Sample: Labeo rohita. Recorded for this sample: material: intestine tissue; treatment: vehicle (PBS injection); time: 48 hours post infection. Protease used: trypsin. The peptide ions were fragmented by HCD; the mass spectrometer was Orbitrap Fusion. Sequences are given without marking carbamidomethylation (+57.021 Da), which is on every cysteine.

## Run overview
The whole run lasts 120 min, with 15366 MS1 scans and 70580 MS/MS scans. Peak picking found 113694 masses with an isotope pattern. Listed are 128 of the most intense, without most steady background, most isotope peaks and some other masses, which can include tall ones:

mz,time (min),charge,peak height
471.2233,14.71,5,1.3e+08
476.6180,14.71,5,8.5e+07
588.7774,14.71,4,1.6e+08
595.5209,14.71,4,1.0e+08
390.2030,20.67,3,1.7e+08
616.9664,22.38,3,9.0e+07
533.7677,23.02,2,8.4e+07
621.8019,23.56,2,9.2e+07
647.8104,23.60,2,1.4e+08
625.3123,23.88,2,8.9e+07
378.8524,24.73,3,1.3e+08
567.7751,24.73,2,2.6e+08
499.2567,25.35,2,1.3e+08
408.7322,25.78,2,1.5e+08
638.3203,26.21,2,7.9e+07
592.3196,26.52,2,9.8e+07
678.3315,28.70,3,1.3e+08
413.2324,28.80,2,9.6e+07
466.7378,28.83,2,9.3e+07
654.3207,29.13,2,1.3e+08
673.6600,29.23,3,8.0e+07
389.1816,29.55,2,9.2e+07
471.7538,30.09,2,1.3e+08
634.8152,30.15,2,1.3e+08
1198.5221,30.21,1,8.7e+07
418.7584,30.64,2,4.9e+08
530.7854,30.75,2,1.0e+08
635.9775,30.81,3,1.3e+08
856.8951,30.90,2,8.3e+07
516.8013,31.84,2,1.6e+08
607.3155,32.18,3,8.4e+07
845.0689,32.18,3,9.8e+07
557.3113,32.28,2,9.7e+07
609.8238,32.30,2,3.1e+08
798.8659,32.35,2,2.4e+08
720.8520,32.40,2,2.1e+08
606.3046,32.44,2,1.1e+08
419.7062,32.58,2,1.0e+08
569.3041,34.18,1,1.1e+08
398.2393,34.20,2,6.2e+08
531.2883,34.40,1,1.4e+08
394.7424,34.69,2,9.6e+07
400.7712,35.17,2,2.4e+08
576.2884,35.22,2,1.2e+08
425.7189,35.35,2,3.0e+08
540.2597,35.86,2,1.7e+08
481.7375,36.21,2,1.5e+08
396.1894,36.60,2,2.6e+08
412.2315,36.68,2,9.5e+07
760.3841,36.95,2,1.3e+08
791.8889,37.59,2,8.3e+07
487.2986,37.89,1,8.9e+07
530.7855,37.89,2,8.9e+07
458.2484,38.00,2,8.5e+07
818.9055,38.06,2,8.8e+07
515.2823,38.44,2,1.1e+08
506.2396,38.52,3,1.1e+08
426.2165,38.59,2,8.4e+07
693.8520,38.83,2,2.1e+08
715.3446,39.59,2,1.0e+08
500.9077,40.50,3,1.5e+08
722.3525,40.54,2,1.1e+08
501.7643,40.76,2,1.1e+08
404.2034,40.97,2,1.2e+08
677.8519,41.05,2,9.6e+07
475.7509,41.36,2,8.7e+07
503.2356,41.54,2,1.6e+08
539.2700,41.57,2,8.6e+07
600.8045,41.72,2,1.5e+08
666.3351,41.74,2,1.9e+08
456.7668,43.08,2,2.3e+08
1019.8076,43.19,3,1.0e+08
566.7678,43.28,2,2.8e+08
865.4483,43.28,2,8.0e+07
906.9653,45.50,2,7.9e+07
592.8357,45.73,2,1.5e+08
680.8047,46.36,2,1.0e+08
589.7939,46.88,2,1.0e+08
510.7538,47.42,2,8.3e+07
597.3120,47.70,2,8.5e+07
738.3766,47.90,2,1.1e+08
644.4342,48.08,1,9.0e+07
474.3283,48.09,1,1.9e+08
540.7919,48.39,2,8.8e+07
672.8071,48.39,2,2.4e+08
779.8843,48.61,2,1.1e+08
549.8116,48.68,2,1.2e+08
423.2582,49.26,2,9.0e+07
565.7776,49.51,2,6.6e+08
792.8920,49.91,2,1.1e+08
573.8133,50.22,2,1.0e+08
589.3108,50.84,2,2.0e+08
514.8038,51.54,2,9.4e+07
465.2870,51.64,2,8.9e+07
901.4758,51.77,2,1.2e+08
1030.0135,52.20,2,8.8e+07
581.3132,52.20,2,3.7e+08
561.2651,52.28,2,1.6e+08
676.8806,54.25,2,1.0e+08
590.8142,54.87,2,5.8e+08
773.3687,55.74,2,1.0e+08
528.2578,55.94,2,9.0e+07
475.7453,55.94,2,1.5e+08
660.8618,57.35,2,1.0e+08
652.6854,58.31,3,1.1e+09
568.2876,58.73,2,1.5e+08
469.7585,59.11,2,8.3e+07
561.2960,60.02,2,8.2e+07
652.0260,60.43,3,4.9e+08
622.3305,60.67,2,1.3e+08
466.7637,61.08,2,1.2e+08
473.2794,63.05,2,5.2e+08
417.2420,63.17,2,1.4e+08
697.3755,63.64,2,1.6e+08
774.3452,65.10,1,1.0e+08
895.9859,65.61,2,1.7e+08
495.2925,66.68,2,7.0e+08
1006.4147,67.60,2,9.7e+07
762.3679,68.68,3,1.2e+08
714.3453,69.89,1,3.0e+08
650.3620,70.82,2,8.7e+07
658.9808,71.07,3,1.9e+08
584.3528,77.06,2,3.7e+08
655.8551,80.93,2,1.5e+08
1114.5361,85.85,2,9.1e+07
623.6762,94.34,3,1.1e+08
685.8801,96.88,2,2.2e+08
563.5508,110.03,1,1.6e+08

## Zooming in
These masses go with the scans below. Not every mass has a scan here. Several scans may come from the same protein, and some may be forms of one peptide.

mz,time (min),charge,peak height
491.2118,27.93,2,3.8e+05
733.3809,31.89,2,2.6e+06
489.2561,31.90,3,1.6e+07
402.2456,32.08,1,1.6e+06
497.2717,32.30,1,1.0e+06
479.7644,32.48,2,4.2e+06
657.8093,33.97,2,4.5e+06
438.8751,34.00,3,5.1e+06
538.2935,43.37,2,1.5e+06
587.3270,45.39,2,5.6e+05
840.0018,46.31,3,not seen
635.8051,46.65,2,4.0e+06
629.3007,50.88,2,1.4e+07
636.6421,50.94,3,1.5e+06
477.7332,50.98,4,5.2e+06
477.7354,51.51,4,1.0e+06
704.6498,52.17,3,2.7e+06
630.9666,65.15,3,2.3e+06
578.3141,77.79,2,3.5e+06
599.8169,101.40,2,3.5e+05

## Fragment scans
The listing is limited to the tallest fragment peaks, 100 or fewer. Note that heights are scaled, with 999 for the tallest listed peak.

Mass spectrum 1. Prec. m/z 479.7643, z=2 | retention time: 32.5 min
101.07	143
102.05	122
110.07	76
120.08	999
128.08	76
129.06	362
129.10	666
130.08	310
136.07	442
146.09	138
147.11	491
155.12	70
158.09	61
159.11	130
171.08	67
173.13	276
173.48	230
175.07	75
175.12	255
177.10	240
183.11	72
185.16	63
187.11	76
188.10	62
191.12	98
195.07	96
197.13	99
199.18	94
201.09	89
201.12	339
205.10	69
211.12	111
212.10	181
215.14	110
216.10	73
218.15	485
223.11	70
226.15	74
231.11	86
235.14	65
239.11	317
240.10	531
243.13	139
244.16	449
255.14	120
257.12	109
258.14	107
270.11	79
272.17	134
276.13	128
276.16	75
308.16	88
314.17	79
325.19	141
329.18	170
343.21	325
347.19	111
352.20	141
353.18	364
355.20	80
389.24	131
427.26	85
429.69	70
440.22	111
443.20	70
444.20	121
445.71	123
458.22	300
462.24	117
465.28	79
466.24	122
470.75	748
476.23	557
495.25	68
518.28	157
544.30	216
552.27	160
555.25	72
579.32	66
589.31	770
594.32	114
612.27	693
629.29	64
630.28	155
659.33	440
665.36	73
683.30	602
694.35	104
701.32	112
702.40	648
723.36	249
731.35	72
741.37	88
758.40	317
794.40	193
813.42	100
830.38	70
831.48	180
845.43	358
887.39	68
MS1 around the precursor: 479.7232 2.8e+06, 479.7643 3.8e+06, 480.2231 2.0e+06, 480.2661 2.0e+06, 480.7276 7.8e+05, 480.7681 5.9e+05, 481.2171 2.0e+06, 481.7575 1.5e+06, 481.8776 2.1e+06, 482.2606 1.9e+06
Assignments: y1+ (147.11), y2+ (218.15), y3+ (347.19), y4+ (476.23), y5+ (589.31), y6+ (702.40), b2+ (257.12), b6+ (741.37), y1-H2O+ (129.10), y1-NH3+ (130.08), y2-NH3+ (201.12), y3-H2O+ (329.18), y4-H2O+ (458.22), b2-H2O+ (239.11), b2-NH3+ (240.10), b3-H2O+ (352.20), b3-NH3+ (353.18), b4-H2O+ (465.28), b5-H2O+ (594.32), b6-H2O+ (723.36), b7-H2O+ (794.40), a1+ (101.07), precursor-H2O++ (470.75), Imm-E (102.05)
Proposed peptide: QQLIEEAK, probability 99%
Protein: Glucosidase 2 subunit beta (H4Q32_009829, A0ABQ8MT88)

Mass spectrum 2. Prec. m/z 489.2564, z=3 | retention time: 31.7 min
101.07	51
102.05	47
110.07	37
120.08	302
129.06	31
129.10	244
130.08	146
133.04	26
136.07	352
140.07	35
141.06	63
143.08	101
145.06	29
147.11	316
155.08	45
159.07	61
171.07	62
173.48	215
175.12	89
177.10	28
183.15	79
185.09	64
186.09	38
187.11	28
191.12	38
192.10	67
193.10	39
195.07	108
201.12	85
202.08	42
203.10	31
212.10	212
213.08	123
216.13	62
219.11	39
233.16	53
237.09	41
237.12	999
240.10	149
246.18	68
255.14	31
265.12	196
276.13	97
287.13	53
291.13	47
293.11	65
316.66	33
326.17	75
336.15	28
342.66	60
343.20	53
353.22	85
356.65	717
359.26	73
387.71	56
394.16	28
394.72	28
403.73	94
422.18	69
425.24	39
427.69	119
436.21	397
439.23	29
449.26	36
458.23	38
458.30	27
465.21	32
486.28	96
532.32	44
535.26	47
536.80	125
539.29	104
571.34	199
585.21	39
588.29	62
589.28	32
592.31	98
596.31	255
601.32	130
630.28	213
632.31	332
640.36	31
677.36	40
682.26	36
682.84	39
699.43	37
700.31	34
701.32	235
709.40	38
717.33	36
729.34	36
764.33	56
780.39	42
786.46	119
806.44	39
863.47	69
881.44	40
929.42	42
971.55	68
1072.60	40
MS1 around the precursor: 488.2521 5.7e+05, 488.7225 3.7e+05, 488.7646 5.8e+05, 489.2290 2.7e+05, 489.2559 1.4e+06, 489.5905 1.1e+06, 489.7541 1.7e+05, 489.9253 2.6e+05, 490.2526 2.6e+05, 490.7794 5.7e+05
Assignments: y1+ (147.11), y2+ (246.18), y3+ (359.26), y5+ (571.34), y6+ (699.43), y7+ (786.46), y9+ (971.55), y9++ (486.28), y10++ (536.80), y11++ (601.32), b2+ (265.12), b3+ (394.16), y1-H2O+ (129.10), y1-NH3+ (130.08), y8-NH3++ (449.26), y11-H2O++ (592.31), a2+ (237.12), int TGQ (287.13), int PDL (326.17), int PDLV (425.24), Imm-Q (101.07), Imm-E (102.05), Imm-Y (136.07)
Proposed peptide: TYETGQSKPDLVK, probability 99%
Protein: a variant or close relative of Serotransferrin (H4Q32_003929, A0ABQ8MX81)

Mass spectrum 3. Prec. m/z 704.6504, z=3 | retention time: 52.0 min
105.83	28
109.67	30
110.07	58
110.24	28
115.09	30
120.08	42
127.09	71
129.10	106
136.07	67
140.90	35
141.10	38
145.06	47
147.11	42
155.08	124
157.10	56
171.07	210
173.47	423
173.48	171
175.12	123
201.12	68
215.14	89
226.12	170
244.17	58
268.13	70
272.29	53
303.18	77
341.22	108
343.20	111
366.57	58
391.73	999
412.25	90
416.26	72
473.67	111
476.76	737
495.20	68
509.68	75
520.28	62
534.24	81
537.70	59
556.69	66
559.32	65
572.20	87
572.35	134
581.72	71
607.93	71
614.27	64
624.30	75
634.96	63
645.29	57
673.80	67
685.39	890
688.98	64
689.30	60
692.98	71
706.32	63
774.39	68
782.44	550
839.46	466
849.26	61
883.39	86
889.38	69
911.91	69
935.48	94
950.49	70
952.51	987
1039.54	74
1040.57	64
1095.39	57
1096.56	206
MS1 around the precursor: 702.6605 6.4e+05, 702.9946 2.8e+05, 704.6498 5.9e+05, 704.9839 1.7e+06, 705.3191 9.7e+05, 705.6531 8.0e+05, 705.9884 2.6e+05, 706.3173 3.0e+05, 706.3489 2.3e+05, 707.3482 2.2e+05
Assignments: none
Proposed peptide: not identified

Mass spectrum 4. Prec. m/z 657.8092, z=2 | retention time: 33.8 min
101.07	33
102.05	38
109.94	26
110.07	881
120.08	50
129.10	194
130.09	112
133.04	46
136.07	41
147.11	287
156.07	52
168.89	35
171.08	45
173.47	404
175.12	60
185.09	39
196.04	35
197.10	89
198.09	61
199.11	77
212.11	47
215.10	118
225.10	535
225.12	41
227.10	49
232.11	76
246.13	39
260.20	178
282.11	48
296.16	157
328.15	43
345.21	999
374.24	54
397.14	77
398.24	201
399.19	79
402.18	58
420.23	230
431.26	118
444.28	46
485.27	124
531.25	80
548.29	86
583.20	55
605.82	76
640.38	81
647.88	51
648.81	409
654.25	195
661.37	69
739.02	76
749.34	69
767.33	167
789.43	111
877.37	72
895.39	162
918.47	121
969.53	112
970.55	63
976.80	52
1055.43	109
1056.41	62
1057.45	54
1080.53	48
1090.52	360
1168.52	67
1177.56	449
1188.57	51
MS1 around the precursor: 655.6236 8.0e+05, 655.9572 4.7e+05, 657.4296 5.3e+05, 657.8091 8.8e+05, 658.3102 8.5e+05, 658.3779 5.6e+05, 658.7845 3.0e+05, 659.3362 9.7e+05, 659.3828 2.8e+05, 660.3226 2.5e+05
Assignments: y1+ (147.11), y2+ (260.20), y3+ (420.23), y4+ (548.29), y5+ (661.37), y7+ (789.43), y8+ (918.47), y10+ (1090.52), y11+ (1177.56), b2+ (225.10), b4+ (397.14), b6+ (583.20), b7+ (654.25), b8+ (767.33), b9+ (895.39), b10+ (1055.43), b11+ (1168.52), y1-H2O+ (129.10), y1-NH3+ (130.09), y4-NH3+ (531.25), b9-H2O+ (877.37), a2+ (197.10), precursor-H2O++ (648.81), Imm-Q (101.07), Imm-E (102.05), Imm-H (110.07), Imm-C(cam) (133.04)
Proposed peptide: HSGDEGALQCLK, probability 99%
Protein: Serotransferrin (H4Q32_003929, A0ABQ8MX81)

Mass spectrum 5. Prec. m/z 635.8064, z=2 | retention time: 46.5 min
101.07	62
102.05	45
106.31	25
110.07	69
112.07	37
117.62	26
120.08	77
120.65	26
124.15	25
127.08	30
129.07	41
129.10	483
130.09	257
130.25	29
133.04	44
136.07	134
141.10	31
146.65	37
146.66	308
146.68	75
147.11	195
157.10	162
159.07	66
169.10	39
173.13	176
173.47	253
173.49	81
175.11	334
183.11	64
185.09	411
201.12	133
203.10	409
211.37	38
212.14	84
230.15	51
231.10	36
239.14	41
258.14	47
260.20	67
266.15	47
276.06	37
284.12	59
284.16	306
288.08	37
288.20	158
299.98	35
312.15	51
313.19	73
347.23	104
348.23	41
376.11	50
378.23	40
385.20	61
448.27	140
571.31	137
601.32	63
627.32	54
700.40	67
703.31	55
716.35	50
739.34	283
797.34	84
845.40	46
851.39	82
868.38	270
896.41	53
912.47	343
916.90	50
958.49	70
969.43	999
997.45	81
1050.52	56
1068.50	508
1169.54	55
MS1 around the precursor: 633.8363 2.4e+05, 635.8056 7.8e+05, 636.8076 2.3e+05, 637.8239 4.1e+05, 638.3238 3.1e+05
Assignments: y1+ (147.11), y2+ (260.20), y3+ (347.23), y4+ (448.27), y6+ (739.34), y7+ (868.38), y8+ (969.43), y9+ (1068.50), y10+ (1169.54), b2+ (203.10), y1-H2O+ (129.10), y1-NH3+ (130.09), b2-H2O+ (185.09), b3-H2O+ (284.16), b4-H2O+ (385.20), a2+ (175.11), int TV-CO (173.13), int TV-H2O (183.11), int TV (201.12), Imm-E (102.05), Imm-C(cam) (133.04)
Proposed peptide: TTVTECMTSIK, probability 99%
Protein: Serotransferrin (H4Q32_003929, A0ABQ8MX81)

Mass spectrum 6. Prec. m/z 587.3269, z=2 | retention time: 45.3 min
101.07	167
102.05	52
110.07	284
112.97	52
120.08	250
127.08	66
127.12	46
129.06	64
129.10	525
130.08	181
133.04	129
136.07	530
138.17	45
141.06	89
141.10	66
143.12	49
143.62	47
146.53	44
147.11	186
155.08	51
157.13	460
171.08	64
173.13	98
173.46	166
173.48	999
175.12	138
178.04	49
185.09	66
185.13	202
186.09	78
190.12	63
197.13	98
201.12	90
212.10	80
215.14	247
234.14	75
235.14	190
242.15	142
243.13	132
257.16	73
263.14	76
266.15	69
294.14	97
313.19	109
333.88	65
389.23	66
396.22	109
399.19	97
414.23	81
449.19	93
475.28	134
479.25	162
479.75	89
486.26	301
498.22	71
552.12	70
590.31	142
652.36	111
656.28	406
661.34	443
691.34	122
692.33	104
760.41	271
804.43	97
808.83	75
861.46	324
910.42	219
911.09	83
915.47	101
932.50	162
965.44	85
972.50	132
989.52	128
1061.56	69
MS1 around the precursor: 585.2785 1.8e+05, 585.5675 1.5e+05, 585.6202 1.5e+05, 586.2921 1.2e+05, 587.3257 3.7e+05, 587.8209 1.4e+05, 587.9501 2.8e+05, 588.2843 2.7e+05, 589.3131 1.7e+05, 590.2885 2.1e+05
Assignments: y1+ (147.11), y4+ (475.28), y5+ (590.31), y6+ (661.34), y7+ (760.41), y8+ (861.46), y9+ (989.52), b2+ (185.13), b3+ (313.19), b4+ (414.23), y1-H2O+ (129.10), y1-NH3+ (130.08), y2-H2O+ (257.16), y9-NH3+ (972.50), y9-H2O++ (486.26), b4-H2O+ (396.22), a2+ (157.13), Imm-Q (101.07)
Proposed peptide: AIQTVADSLQK, probability 99%
Protein: non-specific serine/threonine protein kinase (ROHU_014515, A0A498NSQ3)

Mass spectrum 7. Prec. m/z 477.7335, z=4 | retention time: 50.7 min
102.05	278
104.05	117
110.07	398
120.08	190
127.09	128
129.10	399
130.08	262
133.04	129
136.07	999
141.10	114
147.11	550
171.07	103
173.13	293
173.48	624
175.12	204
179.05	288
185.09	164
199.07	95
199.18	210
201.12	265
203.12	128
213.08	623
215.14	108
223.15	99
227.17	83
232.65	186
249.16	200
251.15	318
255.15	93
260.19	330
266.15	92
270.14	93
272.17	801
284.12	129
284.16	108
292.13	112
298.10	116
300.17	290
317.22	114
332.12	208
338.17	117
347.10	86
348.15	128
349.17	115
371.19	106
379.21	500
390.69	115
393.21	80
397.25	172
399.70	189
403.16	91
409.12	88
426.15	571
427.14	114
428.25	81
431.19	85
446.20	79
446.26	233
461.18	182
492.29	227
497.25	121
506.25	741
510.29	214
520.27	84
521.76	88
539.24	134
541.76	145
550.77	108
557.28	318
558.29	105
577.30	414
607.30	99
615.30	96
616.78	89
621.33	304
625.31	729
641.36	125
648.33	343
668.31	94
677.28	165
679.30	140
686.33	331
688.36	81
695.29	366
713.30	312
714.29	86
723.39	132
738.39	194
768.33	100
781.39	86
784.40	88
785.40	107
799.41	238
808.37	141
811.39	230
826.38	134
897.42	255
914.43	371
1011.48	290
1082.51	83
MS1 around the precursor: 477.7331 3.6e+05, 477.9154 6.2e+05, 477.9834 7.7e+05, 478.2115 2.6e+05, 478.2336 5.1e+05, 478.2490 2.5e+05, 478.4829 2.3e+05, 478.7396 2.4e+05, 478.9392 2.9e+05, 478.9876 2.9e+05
Assignments: y1+ (147.11), y2+ (260.19), y3+ (397.25), y4+ (557.28), y5+ (686.33), y6+ (799.41), y7+ (914.43), y8+ (1011.48), y8++ (506.25), y9++ (541.76), b3+ (426.15), b4+ (539.24), b6+ (713.30), b7+ (826.38), b8+ (897.42), y1-H2O+ (129.10), y1-NH3+ (130.08), y5-H2O+ (668.31), y8-H2O++ (497.25), b3-NH3+ (409.12), b6-H2O+ (695.29), b6-H2O++ (348.15), b7-H2O+ (808.37), a1+ (133.04), int APD (284.12), int QHL (379.21), int LEC (403.16), Imm-E (102.05), Imm-H (110.07)
Proposed peptide: CQHLSSIAPDLECHLK, probability 99%
Protein: Serotransferrin (H4Q32_003929, A0ABQ8MX81)

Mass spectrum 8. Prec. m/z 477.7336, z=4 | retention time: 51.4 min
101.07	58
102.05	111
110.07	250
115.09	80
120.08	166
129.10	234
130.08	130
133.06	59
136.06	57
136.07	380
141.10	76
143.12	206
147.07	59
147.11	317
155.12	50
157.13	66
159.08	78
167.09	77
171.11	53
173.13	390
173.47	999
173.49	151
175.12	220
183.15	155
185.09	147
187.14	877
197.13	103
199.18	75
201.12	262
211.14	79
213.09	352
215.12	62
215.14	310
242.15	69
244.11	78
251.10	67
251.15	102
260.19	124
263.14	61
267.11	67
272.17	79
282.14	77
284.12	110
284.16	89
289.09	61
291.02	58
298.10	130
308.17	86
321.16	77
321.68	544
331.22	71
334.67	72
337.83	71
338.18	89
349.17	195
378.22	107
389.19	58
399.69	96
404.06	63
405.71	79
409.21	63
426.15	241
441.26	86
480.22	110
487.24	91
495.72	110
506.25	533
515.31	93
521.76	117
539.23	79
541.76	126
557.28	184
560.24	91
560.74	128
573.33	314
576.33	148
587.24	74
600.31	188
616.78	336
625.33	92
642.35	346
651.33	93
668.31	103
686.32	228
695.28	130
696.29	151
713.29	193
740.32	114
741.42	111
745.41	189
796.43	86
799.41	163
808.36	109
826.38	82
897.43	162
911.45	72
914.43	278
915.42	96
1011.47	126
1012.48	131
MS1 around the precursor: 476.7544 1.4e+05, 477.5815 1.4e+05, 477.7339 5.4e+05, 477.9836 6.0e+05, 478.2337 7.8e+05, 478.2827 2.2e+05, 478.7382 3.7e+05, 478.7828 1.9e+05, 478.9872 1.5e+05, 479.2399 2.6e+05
Same precursor as scan 7. Shared peaks include that scan's y2+, y4+, y5+, y6+, y7+, y8+, y8++ and y9++.
Assignments: y1+ (147.11), y2+ (260.19), y4+ (557.28), y5+ (686.32), y6+ (799.41), y7+ (914.43), y8+ (1011.47), y8++ (506.25), y8+++ (337.83), y9++ (541.76), y14++++ (405.71), b2+ (289.09), b3+ (426.15), b4+ (539.23), b6+ (713.29), b7+ (826.38), y1-H2O+ (129.10), y1-NH3+ (130.08), y5-H2O+ (668.31), b7-H2O+ (808.36), int APD (284.12), int HLS (338.18), Imm-Q (101.07), Imm-E (102.05), Imm-H (110.07), y8+ isotope (1012.48)
Proposed peptide: CQHLSSIAPDLECHLK, probability 99%
Protein: Serotransferrin (H4Q32_003929, A0ABQ8MX81)

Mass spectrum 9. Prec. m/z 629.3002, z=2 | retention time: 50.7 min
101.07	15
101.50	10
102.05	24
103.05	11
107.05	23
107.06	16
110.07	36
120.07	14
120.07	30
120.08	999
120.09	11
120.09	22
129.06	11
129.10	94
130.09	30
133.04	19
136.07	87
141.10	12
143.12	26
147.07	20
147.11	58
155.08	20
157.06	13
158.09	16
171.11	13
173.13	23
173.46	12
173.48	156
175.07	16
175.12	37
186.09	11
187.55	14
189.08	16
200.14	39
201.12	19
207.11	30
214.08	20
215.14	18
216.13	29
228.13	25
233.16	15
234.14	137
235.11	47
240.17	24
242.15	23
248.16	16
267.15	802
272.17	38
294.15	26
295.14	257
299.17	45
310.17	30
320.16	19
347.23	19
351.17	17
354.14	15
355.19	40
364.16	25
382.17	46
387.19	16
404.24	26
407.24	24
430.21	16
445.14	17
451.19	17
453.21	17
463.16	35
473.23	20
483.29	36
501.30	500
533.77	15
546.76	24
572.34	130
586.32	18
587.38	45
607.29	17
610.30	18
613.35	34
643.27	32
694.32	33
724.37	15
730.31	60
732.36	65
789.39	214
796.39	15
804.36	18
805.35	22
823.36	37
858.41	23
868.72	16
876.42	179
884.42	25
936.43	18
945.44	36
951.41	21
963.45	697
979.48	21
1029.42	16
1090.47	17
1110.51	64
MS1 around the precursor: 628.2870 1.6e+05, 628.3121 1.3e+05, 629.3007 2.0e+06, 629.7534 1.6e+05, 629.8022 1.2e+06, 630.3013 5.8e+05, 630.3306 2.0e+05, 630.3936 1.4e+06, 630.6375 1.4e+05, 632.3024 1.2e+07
Assignments: y1+ (147.11), y2+ (234.14), y3+ (347.23), y4+ (404.24), y5+ (501.30), y6+ (572.34), y7+ (732.36), y8+ (789.39), y9+ (876.42), y10+ (963.45), y11+ (1110.51), b2+ (295.14), b3+ (382.17), y1-H2O+ (129.10), y1-NH3+ (130.09), y2-H2O+ (216.13), y9-H2O+ (858.41), y10-H2O+ (945.44), y11-H2O++ (546.76), b3-H2O+ (364.16), b4-H2O+ (451.19), a2+ (267.15), int GI-CO (143.12), int SS-CO (147.07), int PG (155.08), int SS-H2O (157.06), int GI (171.11), int IS-CO (173.13), int SS (175.07), int IS (201.12), int FS-CO (207.11), int FS (235.11), int PGIS (355.19), Imm-F (120.08), Imm-C(cam) (133.04)
Proposed peptide: FFSSGCAPGISK, probability 99%
Protein: Serotransferrin (H4Q32_003929, A0ABQ8MX81)
Likely co-fragmented peptide: KMEQEASFLESTEETK (3+, m/z 629.63): y2+ (248.16), y5+ (607.29), y6+ (694.32), y7+ (823.36), b8+ (951.41)

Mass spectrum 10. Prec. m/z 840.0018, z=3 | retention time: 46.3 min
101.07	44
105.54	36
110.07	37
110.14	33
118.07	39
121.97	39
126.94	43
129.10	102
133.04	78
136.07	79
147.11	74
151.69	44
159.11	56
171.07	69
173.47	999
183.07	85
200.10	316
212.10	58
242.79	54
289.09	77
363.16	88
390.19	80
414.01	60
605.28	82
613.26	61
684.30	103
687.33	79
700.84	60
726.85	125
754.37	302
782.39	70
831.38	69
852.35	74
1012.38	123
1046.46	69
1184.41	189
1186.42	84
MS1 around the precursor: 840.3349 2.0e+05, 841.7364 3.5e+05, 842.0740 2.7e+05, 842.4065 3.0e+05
Assignments: y1+ (147.11), y3+ (390.19), y5+ (605.28), y7+ (852.35), y8+ (1012.38), y10+ (1184.41), b2+ (200.10), b3+ (363.16), b6+ (687.33), b9+ (1046.46), y1-H2O+ (129.10), b2-NH3+ (183.07), int PNLCQA (684.30), Imm-Q (101.07), Imm-C(cam) (133.04), Imm-Y (136.07)
Proposed peptide: AQYPNLCQACQGDCSCSQNEK, probability 99%
Protein: Serotransferrin (H4Q32_003929, A0ABQ8MX81)

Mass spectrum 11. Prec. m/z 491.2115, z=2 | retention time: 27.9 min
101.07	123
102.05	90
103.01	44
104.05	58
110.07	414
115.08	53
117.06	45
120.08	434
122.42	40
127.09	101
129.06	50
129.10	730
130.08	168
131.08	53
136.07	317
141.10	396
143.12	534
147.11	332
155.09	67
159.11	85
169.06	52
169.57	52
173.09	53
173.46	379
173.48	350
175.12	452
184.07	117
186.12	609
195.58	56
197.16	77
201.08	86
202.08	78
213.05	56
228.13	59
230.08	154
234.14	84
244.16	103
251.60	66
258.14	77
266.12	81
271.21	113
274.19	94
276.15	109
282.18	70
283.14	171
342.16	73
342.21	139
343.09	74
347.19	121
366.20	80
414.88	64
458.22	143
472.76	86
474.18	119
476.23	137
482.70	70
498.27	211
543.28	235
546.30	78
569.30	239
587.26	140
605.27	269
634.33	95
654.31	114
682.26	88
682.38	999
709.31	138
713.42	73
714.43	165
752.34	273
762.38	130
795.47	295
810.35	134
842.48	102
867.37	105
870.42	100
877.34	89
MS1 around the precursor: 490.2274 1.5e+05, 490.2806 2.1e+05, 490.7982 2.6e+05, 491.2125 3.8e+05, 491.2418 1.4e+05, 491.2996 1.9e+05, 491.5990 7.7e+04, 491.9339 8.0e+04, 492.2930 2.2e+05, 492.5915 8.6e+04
Assignments: y1+ (147.11), y2+ (276.15), y3+ (347.19), y4+ (476.23), y5+ (605.27), y6+ (752.34), y7+ (867.37), b2+ (230.08), y1-H2O+ (129.10), y1-NH3+ (130.08), y2-H2O+ (258.14), y4-H2O+ (458.22), y5-H2O+ (587.26), b2-NH3+ (213.05), a2+ (202.08), Imm-E (102.05), Imm-F (120.08)
Proposed peptide: NDFEEAEK, probability 99%
Protein: Glucosidase 2 subunit beta (H4Q32_009829, A0ABQ8MT88)

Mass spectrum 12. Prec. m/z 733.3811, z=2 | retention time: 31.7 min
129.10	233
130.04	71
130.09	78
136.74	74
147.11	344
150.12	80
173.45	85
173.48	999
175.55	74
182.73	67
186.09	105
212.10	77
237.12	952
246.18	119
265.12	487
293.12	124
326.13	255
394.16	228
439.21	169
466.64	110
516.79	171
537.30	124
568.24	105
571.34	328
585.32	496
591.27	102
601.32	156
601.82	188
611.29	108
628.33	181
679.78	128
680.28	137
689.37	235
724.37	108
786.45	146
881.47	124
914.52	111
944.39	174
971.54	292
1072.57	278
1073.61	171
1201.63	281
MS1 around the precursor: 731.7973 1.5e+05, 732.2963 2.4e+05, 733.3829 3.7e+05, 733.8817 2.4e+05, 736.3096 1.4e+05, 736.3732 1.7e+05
The same neutral mass as scan 2, at another charge and at about the same time. Recurring here: that scan's b2+, b3+, y1+, y2+, y5+, y9+ and y11++.
Assignments: y1+ (147.11), y2+ (246.18), y5+ (571.34), y8+ (914.52), y9+ (971.54), y11+ (1201.63), y11++ (601.32), b2+ (265.12), b3+ (394.16), b6+ (680.28), y1-H2O+ (129.10), y1-NH3+ (130.09), a2+ (237.12), precursor-H2O++ (724.37), int GQ (186.09), y11++ isotope (601.82)
Proposed peptide: TYETGQSKPDLVK, probability 99%
Protein: a variant or close relative of Serotransferrin (H4Q32_003929, A0ABQ8MX81)

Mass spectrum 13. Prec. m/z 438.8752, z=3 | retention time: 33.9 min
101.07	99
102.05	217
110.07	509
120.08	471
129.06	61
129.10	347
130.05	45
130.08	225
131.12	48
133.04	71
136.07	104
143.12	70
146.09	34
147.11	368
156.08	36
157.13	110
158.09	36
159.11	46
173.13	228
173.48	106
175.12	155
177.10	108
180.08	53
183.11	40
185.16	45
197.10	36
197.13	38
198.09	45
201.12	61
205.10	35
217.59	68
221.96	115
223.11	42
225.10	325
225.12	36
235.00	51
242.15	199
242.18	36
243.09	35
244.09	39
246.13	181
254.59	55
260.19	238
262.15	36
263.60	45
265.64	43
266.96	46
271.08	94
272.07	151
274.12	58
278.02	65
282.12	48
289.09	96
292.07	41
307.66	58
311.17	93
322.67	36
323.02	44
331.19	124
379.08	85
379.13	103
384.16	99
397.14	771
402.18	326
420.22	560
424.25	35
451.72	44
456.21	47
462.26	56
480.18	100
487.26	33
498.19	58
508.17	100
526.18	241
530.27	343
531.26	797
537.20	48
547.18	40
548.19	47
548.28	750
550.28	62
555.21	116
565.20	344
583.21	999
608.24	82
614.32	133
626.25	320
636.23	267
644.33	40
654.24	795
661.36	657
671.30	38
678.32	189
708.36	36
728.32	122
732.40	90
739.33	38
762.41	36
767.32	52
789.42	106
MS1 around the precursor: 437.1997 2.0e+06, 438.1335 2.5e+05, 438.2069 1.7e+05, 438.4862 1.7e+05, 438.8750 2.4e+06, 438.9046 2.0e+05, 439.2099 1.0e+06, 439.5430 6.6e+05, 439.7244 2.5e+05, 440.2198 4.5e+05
Same neutral mass as scan 4, in a different charge state and at about the same time. Recurring here: scan 4's b7+, b8+, y1+, y2+, y3+, y4+, y5+ and y7+.
Assignments: y1+ (147.11), y2+ (260.19), y3+ (420.22), y4+ (548.28), y5+ (661.36), y5++ (331.19), y6+ (732.40), y7+ (789.42), b2+ (225.10), b3+ (282.12), b4+ (397.14), b5+ (526.18), b5++ (263.60), b6+ (583.21), b7+ (654.24), b8+ (767.32), b8++ (384.16), y1-H2O+ (129.10), y1-NH3+ (130.08), y2-H2O+ (242.18), y4-H2O+ (530.27), y4-NH3+ (531.26), y5-NH3+ (644.33), y5-NH3++ (322.67), b4-H2O+ (379.13), b5-H2O+ (508.17), b5-H2O++ (254.59), b6-H2O+ (565.20), b7-H2O+ (636.23), a2+ (197.10), a5+ (498.19), a6+ (555.21), a7+ (626.25), a8+ (739.33), int GA (129.06), int LQ (242.15), int CL-CO (246.13), int CL (274.12), int QC (289.09), int LQC (402.18), Imm-Q (101.07), Imm-E (102.05), Imm-H (110.07), Imm-C(cam) (133.04)
Proposed peptide: HSGDEGALQCLK, probability 99%
Protein: Serotransferrin (H4Q32_003929, A0ABQ8MX81)

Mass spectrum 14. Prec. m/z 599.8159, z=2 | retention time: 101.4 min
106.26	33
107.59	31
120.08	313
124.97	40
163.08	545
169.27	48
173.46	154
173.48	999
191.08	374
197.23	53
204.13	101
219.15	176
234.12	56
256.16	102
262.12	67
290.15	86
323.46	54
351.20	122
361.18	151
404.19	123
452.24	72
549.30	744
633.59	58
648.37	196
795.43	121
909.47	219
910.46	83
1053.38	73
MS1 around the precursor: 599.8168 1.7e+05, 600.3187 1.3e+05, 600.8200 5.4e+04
Assignments: y2+ (204.13), y3+ (351.20), y4+ (452.24), y5+ (549.30), y6+ (648.37), y7+ (795.43), y8+ (909.47), b1+ (191.08), b2+ (290.15), b3+ (404.19), a1+ (163.08), int NF-CO (234.12), int NF (262.12), int VNF (361.18), Imm-F (120.08)
Proposed peptide: [+43.0058]-FVNFVPTFGK, probability 90%
Protein: Ubiquitin-like protein FUBI (H4Q32_022315, A0ABQ8MC39)

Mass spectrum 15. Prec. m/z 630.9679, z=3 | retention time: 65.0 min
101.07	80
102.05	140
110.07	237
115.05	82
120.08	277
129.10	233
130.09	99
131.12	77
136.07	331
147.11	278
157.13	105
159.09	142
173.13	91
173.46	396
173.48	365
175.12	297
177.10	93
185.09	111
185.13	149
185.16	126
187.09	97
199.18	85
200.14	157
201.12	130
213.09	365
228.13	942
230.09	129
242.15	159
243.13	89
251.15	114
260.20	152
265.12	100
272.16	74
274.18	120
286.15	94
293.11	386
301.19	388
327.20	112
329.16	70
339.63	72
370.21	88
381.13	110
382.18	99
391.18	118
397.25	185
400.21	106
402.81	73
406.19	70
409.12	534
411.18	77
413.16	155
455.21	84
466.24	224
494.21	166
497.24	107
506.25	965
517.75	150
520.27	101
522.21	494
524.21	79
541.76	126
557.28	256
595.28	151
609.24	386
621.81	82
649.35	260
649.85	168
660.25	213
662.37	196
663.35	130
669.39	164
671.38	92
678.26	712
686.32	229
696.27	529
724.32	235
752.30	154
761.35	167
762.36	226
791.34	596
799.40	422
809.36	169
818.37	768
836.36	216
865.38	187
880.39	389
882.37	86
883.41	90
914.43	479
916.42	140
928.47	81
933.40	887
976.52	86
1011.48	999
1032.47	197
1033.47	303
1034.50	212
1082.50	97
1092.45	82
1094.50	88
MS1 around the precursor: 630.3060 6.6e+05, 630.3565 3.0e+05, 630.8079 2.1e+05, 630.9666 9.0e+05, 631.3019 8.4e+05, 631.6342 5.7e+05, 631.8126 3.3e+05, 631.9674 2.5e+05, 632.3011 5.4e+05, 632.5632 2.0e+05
Relative to scan 7, the neutral mass is about 17.02 Da lighter. The peaks in common include that scan's y3+, y4+, y5+, y6+, y7+, y8+, y8++ and y9++. Shifted by that mass: scan 7's b3+ to 409.12, b4+ to 522.21, b6+ to 696.27, b7+ to 809.36, b8+ to 880.39.
Assignments: y1+ (147.11), y2+ (260.20), y3+ (397.25), y4+ (557.28), y5+ (686.32), y6+ (799.40), y6++ (400.21), y7+ (914.43), y8+ (1011.48), y8++ (506.25), y9++ (541.76), b3+ (409.12), b4+ (522.21), b5+ (609.24), b6+ (696.27), b7+ (809.36), b8+ (880.39), y1-H2O+ (129.10), y1-NH3+ (130.09), y8-H2O++ (497.24), b6-H2O+ (678.26), b6-H2O++ (339.63), b7-H2O+ (791.34), a3+ (381.13), a4+ (494.21), int SIA (272.16), int CHL (411.18), int PDLE (455.21), int PDLECH (752.30), Imm-E (102.05), Imm-H (110.07)
Proposed peptide: CQ[-17.0265]HLSSIAPDLECHLK, probability 75%; or none of these, probability 25%
Protein: Serotransferrin (H4Q32_003929, A0ABQ8MX81), if the peptide is right

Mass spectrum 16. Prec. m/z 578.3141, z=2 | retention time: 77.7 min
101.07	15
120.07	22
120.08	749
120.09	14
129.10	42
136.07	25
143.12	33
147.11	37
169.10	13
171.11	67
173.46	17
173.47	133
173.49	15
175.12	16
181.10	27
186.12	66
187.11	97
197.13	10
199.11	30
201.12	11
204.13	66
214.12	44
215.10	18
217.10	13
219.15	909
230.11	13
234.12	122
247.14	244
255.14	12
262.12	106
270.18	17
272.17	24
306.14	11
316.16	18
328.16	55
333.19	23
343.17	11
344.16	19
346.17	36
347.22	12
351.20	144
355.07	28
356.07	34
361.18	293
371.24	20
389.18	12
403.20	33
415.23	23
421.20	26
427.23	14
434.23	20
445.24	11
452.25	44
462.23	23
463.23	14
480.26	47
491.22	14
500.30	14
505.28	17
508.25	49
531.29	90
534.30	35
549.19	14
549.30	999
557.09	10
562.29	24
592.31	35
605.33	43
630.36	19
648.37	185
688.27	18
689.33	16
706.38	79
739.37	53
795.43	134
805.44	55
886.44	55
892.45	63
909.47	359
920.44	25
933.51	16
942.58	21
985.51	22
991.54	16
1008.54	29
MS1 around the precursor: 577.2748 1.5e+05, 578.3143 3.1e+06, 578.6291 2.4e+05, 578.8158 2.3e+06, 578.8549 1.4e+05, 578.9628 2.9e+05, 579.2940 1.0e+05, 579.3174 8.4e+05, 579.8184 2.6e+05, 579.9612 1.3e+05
Relative to scan 14, this peptide measures about 43.00 Da lighter. The peaks in common include scan 14's y2+, y3+, y4+, y5+, y6+, y7+ and y8+. Shifted by that mass: that scan's b2+ to 247.14, b3+ to 361.18.
Assignments: y1+ (147.11), y2+ (204.13), y3+ (351.20), y4+ (452.25), y5+ (549.30), y6+ (648.37), y7+ (795.43), y8+ (909.47), y9+ (1008.54), b2+ (247.14), b3+ (361.18), b4+ (508.25), y1-H2O+ (129.10), y2-H2O+ (186.12), y2-NH3+ (187.11), y4-H2O+ (434.23), y5-H2O+ (531.29), y6-H2O+ (630.36), y8-NH3+ (892.45), b3-H2O+ (343.17), b3-NH3+ (344.16), b4-NH3+ (491.22), a2+ (219.15), a3+ (333.19), a4+ (480.26), int PT-CO (171.11), int PT-H2O (181.10), int VP (197.13), int PT (199.11), int VN (214.12), int NF-CO (234.12), int NF (262.12), int TFG (306.14), int PTF-H2O (328.16), int PTF (346.17), int PTFG (403.20), int FVPT (445.24), Imm-F (120.08)
Proposed peptide: FVNFVPTFGK, probability 99%
Protein: Ubiquitin-like protein FUBI (H4Q32_022315, A0ABQ8MC39)
Likely co-fragmented peptide: DVDTQELQVTAYVPR (3+, m/z 578.63): y1+ (175.12), b2+ (215.10), y2+ (272.17), y3+ (371.24), y4+ (534.30), y5+ (605.33), b6+ (688.27), y8+ (933.51)

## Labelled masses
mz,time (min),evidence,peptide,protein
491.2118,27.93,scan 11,NDFEEAEK,Glucosidase 2 subunit beta (A0ABQ8MT88)
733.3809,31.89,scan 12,TYETGQSKPDLVK,a variant or close relative of Serotransferrin (A0ABQ8MX81)
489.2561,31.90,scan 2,TYETGQSKPDLVK,a variant or close relative of Serotransferrin (A0ABQ8MX81)
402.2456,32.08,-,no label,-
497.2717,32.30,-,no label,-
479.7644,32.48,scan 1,QQLIEEAK,Glucosidase 2 subunit beta (A0ABQ8MT88)
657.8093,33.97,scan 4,HSGDEGALQCLK,Serotransferrin (A0ABQ8MX81)
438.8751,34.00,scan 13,HSGDEGALQCLK,Serotransferrin (A0ABQ8MX81)
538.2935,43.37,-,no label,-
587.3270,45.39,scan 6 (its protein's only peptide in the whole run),AIQTVADSLQK,non-specific serine/threonine protein kinase (A0A498NSQ3) (rests on one peptide)
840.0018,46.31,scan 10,AQYPNLCQACQGDCSCSQNEK,Serotransferrin (A0ABQ8MX81)
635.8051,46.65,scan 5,TTVTECMTSIK,Serotransferrin (A0ABQ8MX81)
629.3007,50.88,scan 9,FFSSGCAPGISK,Serotransferrin (A0ABQ8MX81)
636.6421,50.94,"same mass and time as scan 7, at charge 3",CQHLSSIAPDLECHLK,Serotransferrin (A0ABQ8MX81)
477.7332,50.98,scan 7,CQHLSSIAPDLECHLK,Serotransferrin (A0ABQ8MX81)
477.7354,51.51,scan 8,CQHLSSIAPDLECHLK,Serotransferrin (A0ABQ8MX81)
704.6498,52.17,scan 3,no label,-
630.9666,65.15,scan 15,CQ[-17.0265]HLSSIAPDLECHLK (uncertain),"Serotransferrin (A0ABQ8MX81), if the peptide is right"
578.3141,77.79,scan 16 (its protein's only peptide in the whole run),FVNFVPTFGK,Ubiquitin-like protein FUBI (A0ABQ8MC39) (rests on one peptide)
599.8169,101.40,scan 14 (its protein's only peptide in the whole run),[+43.0058]-FVNFVPTFGK,Ubiquitin-like protein FUBI (A0ABQ8MC39) (rests on one peptide)

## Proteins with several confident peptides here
- Scans 1 and 11: 2 peptides of Glucosidase 2 subunit beta (H4Q32_009829, A0ABQ8MT88). These scans cover residues 1253-1260 and 1466-1473 of its 1619 residues.
- Scans 2, 4, 5, 7, 8, 9, 10, 12 and 13: 6 peptides of Serotransferrin (H4Q32_003929, A0ABQ8MX81) or of its close relatives. Scan 15 may belong here too.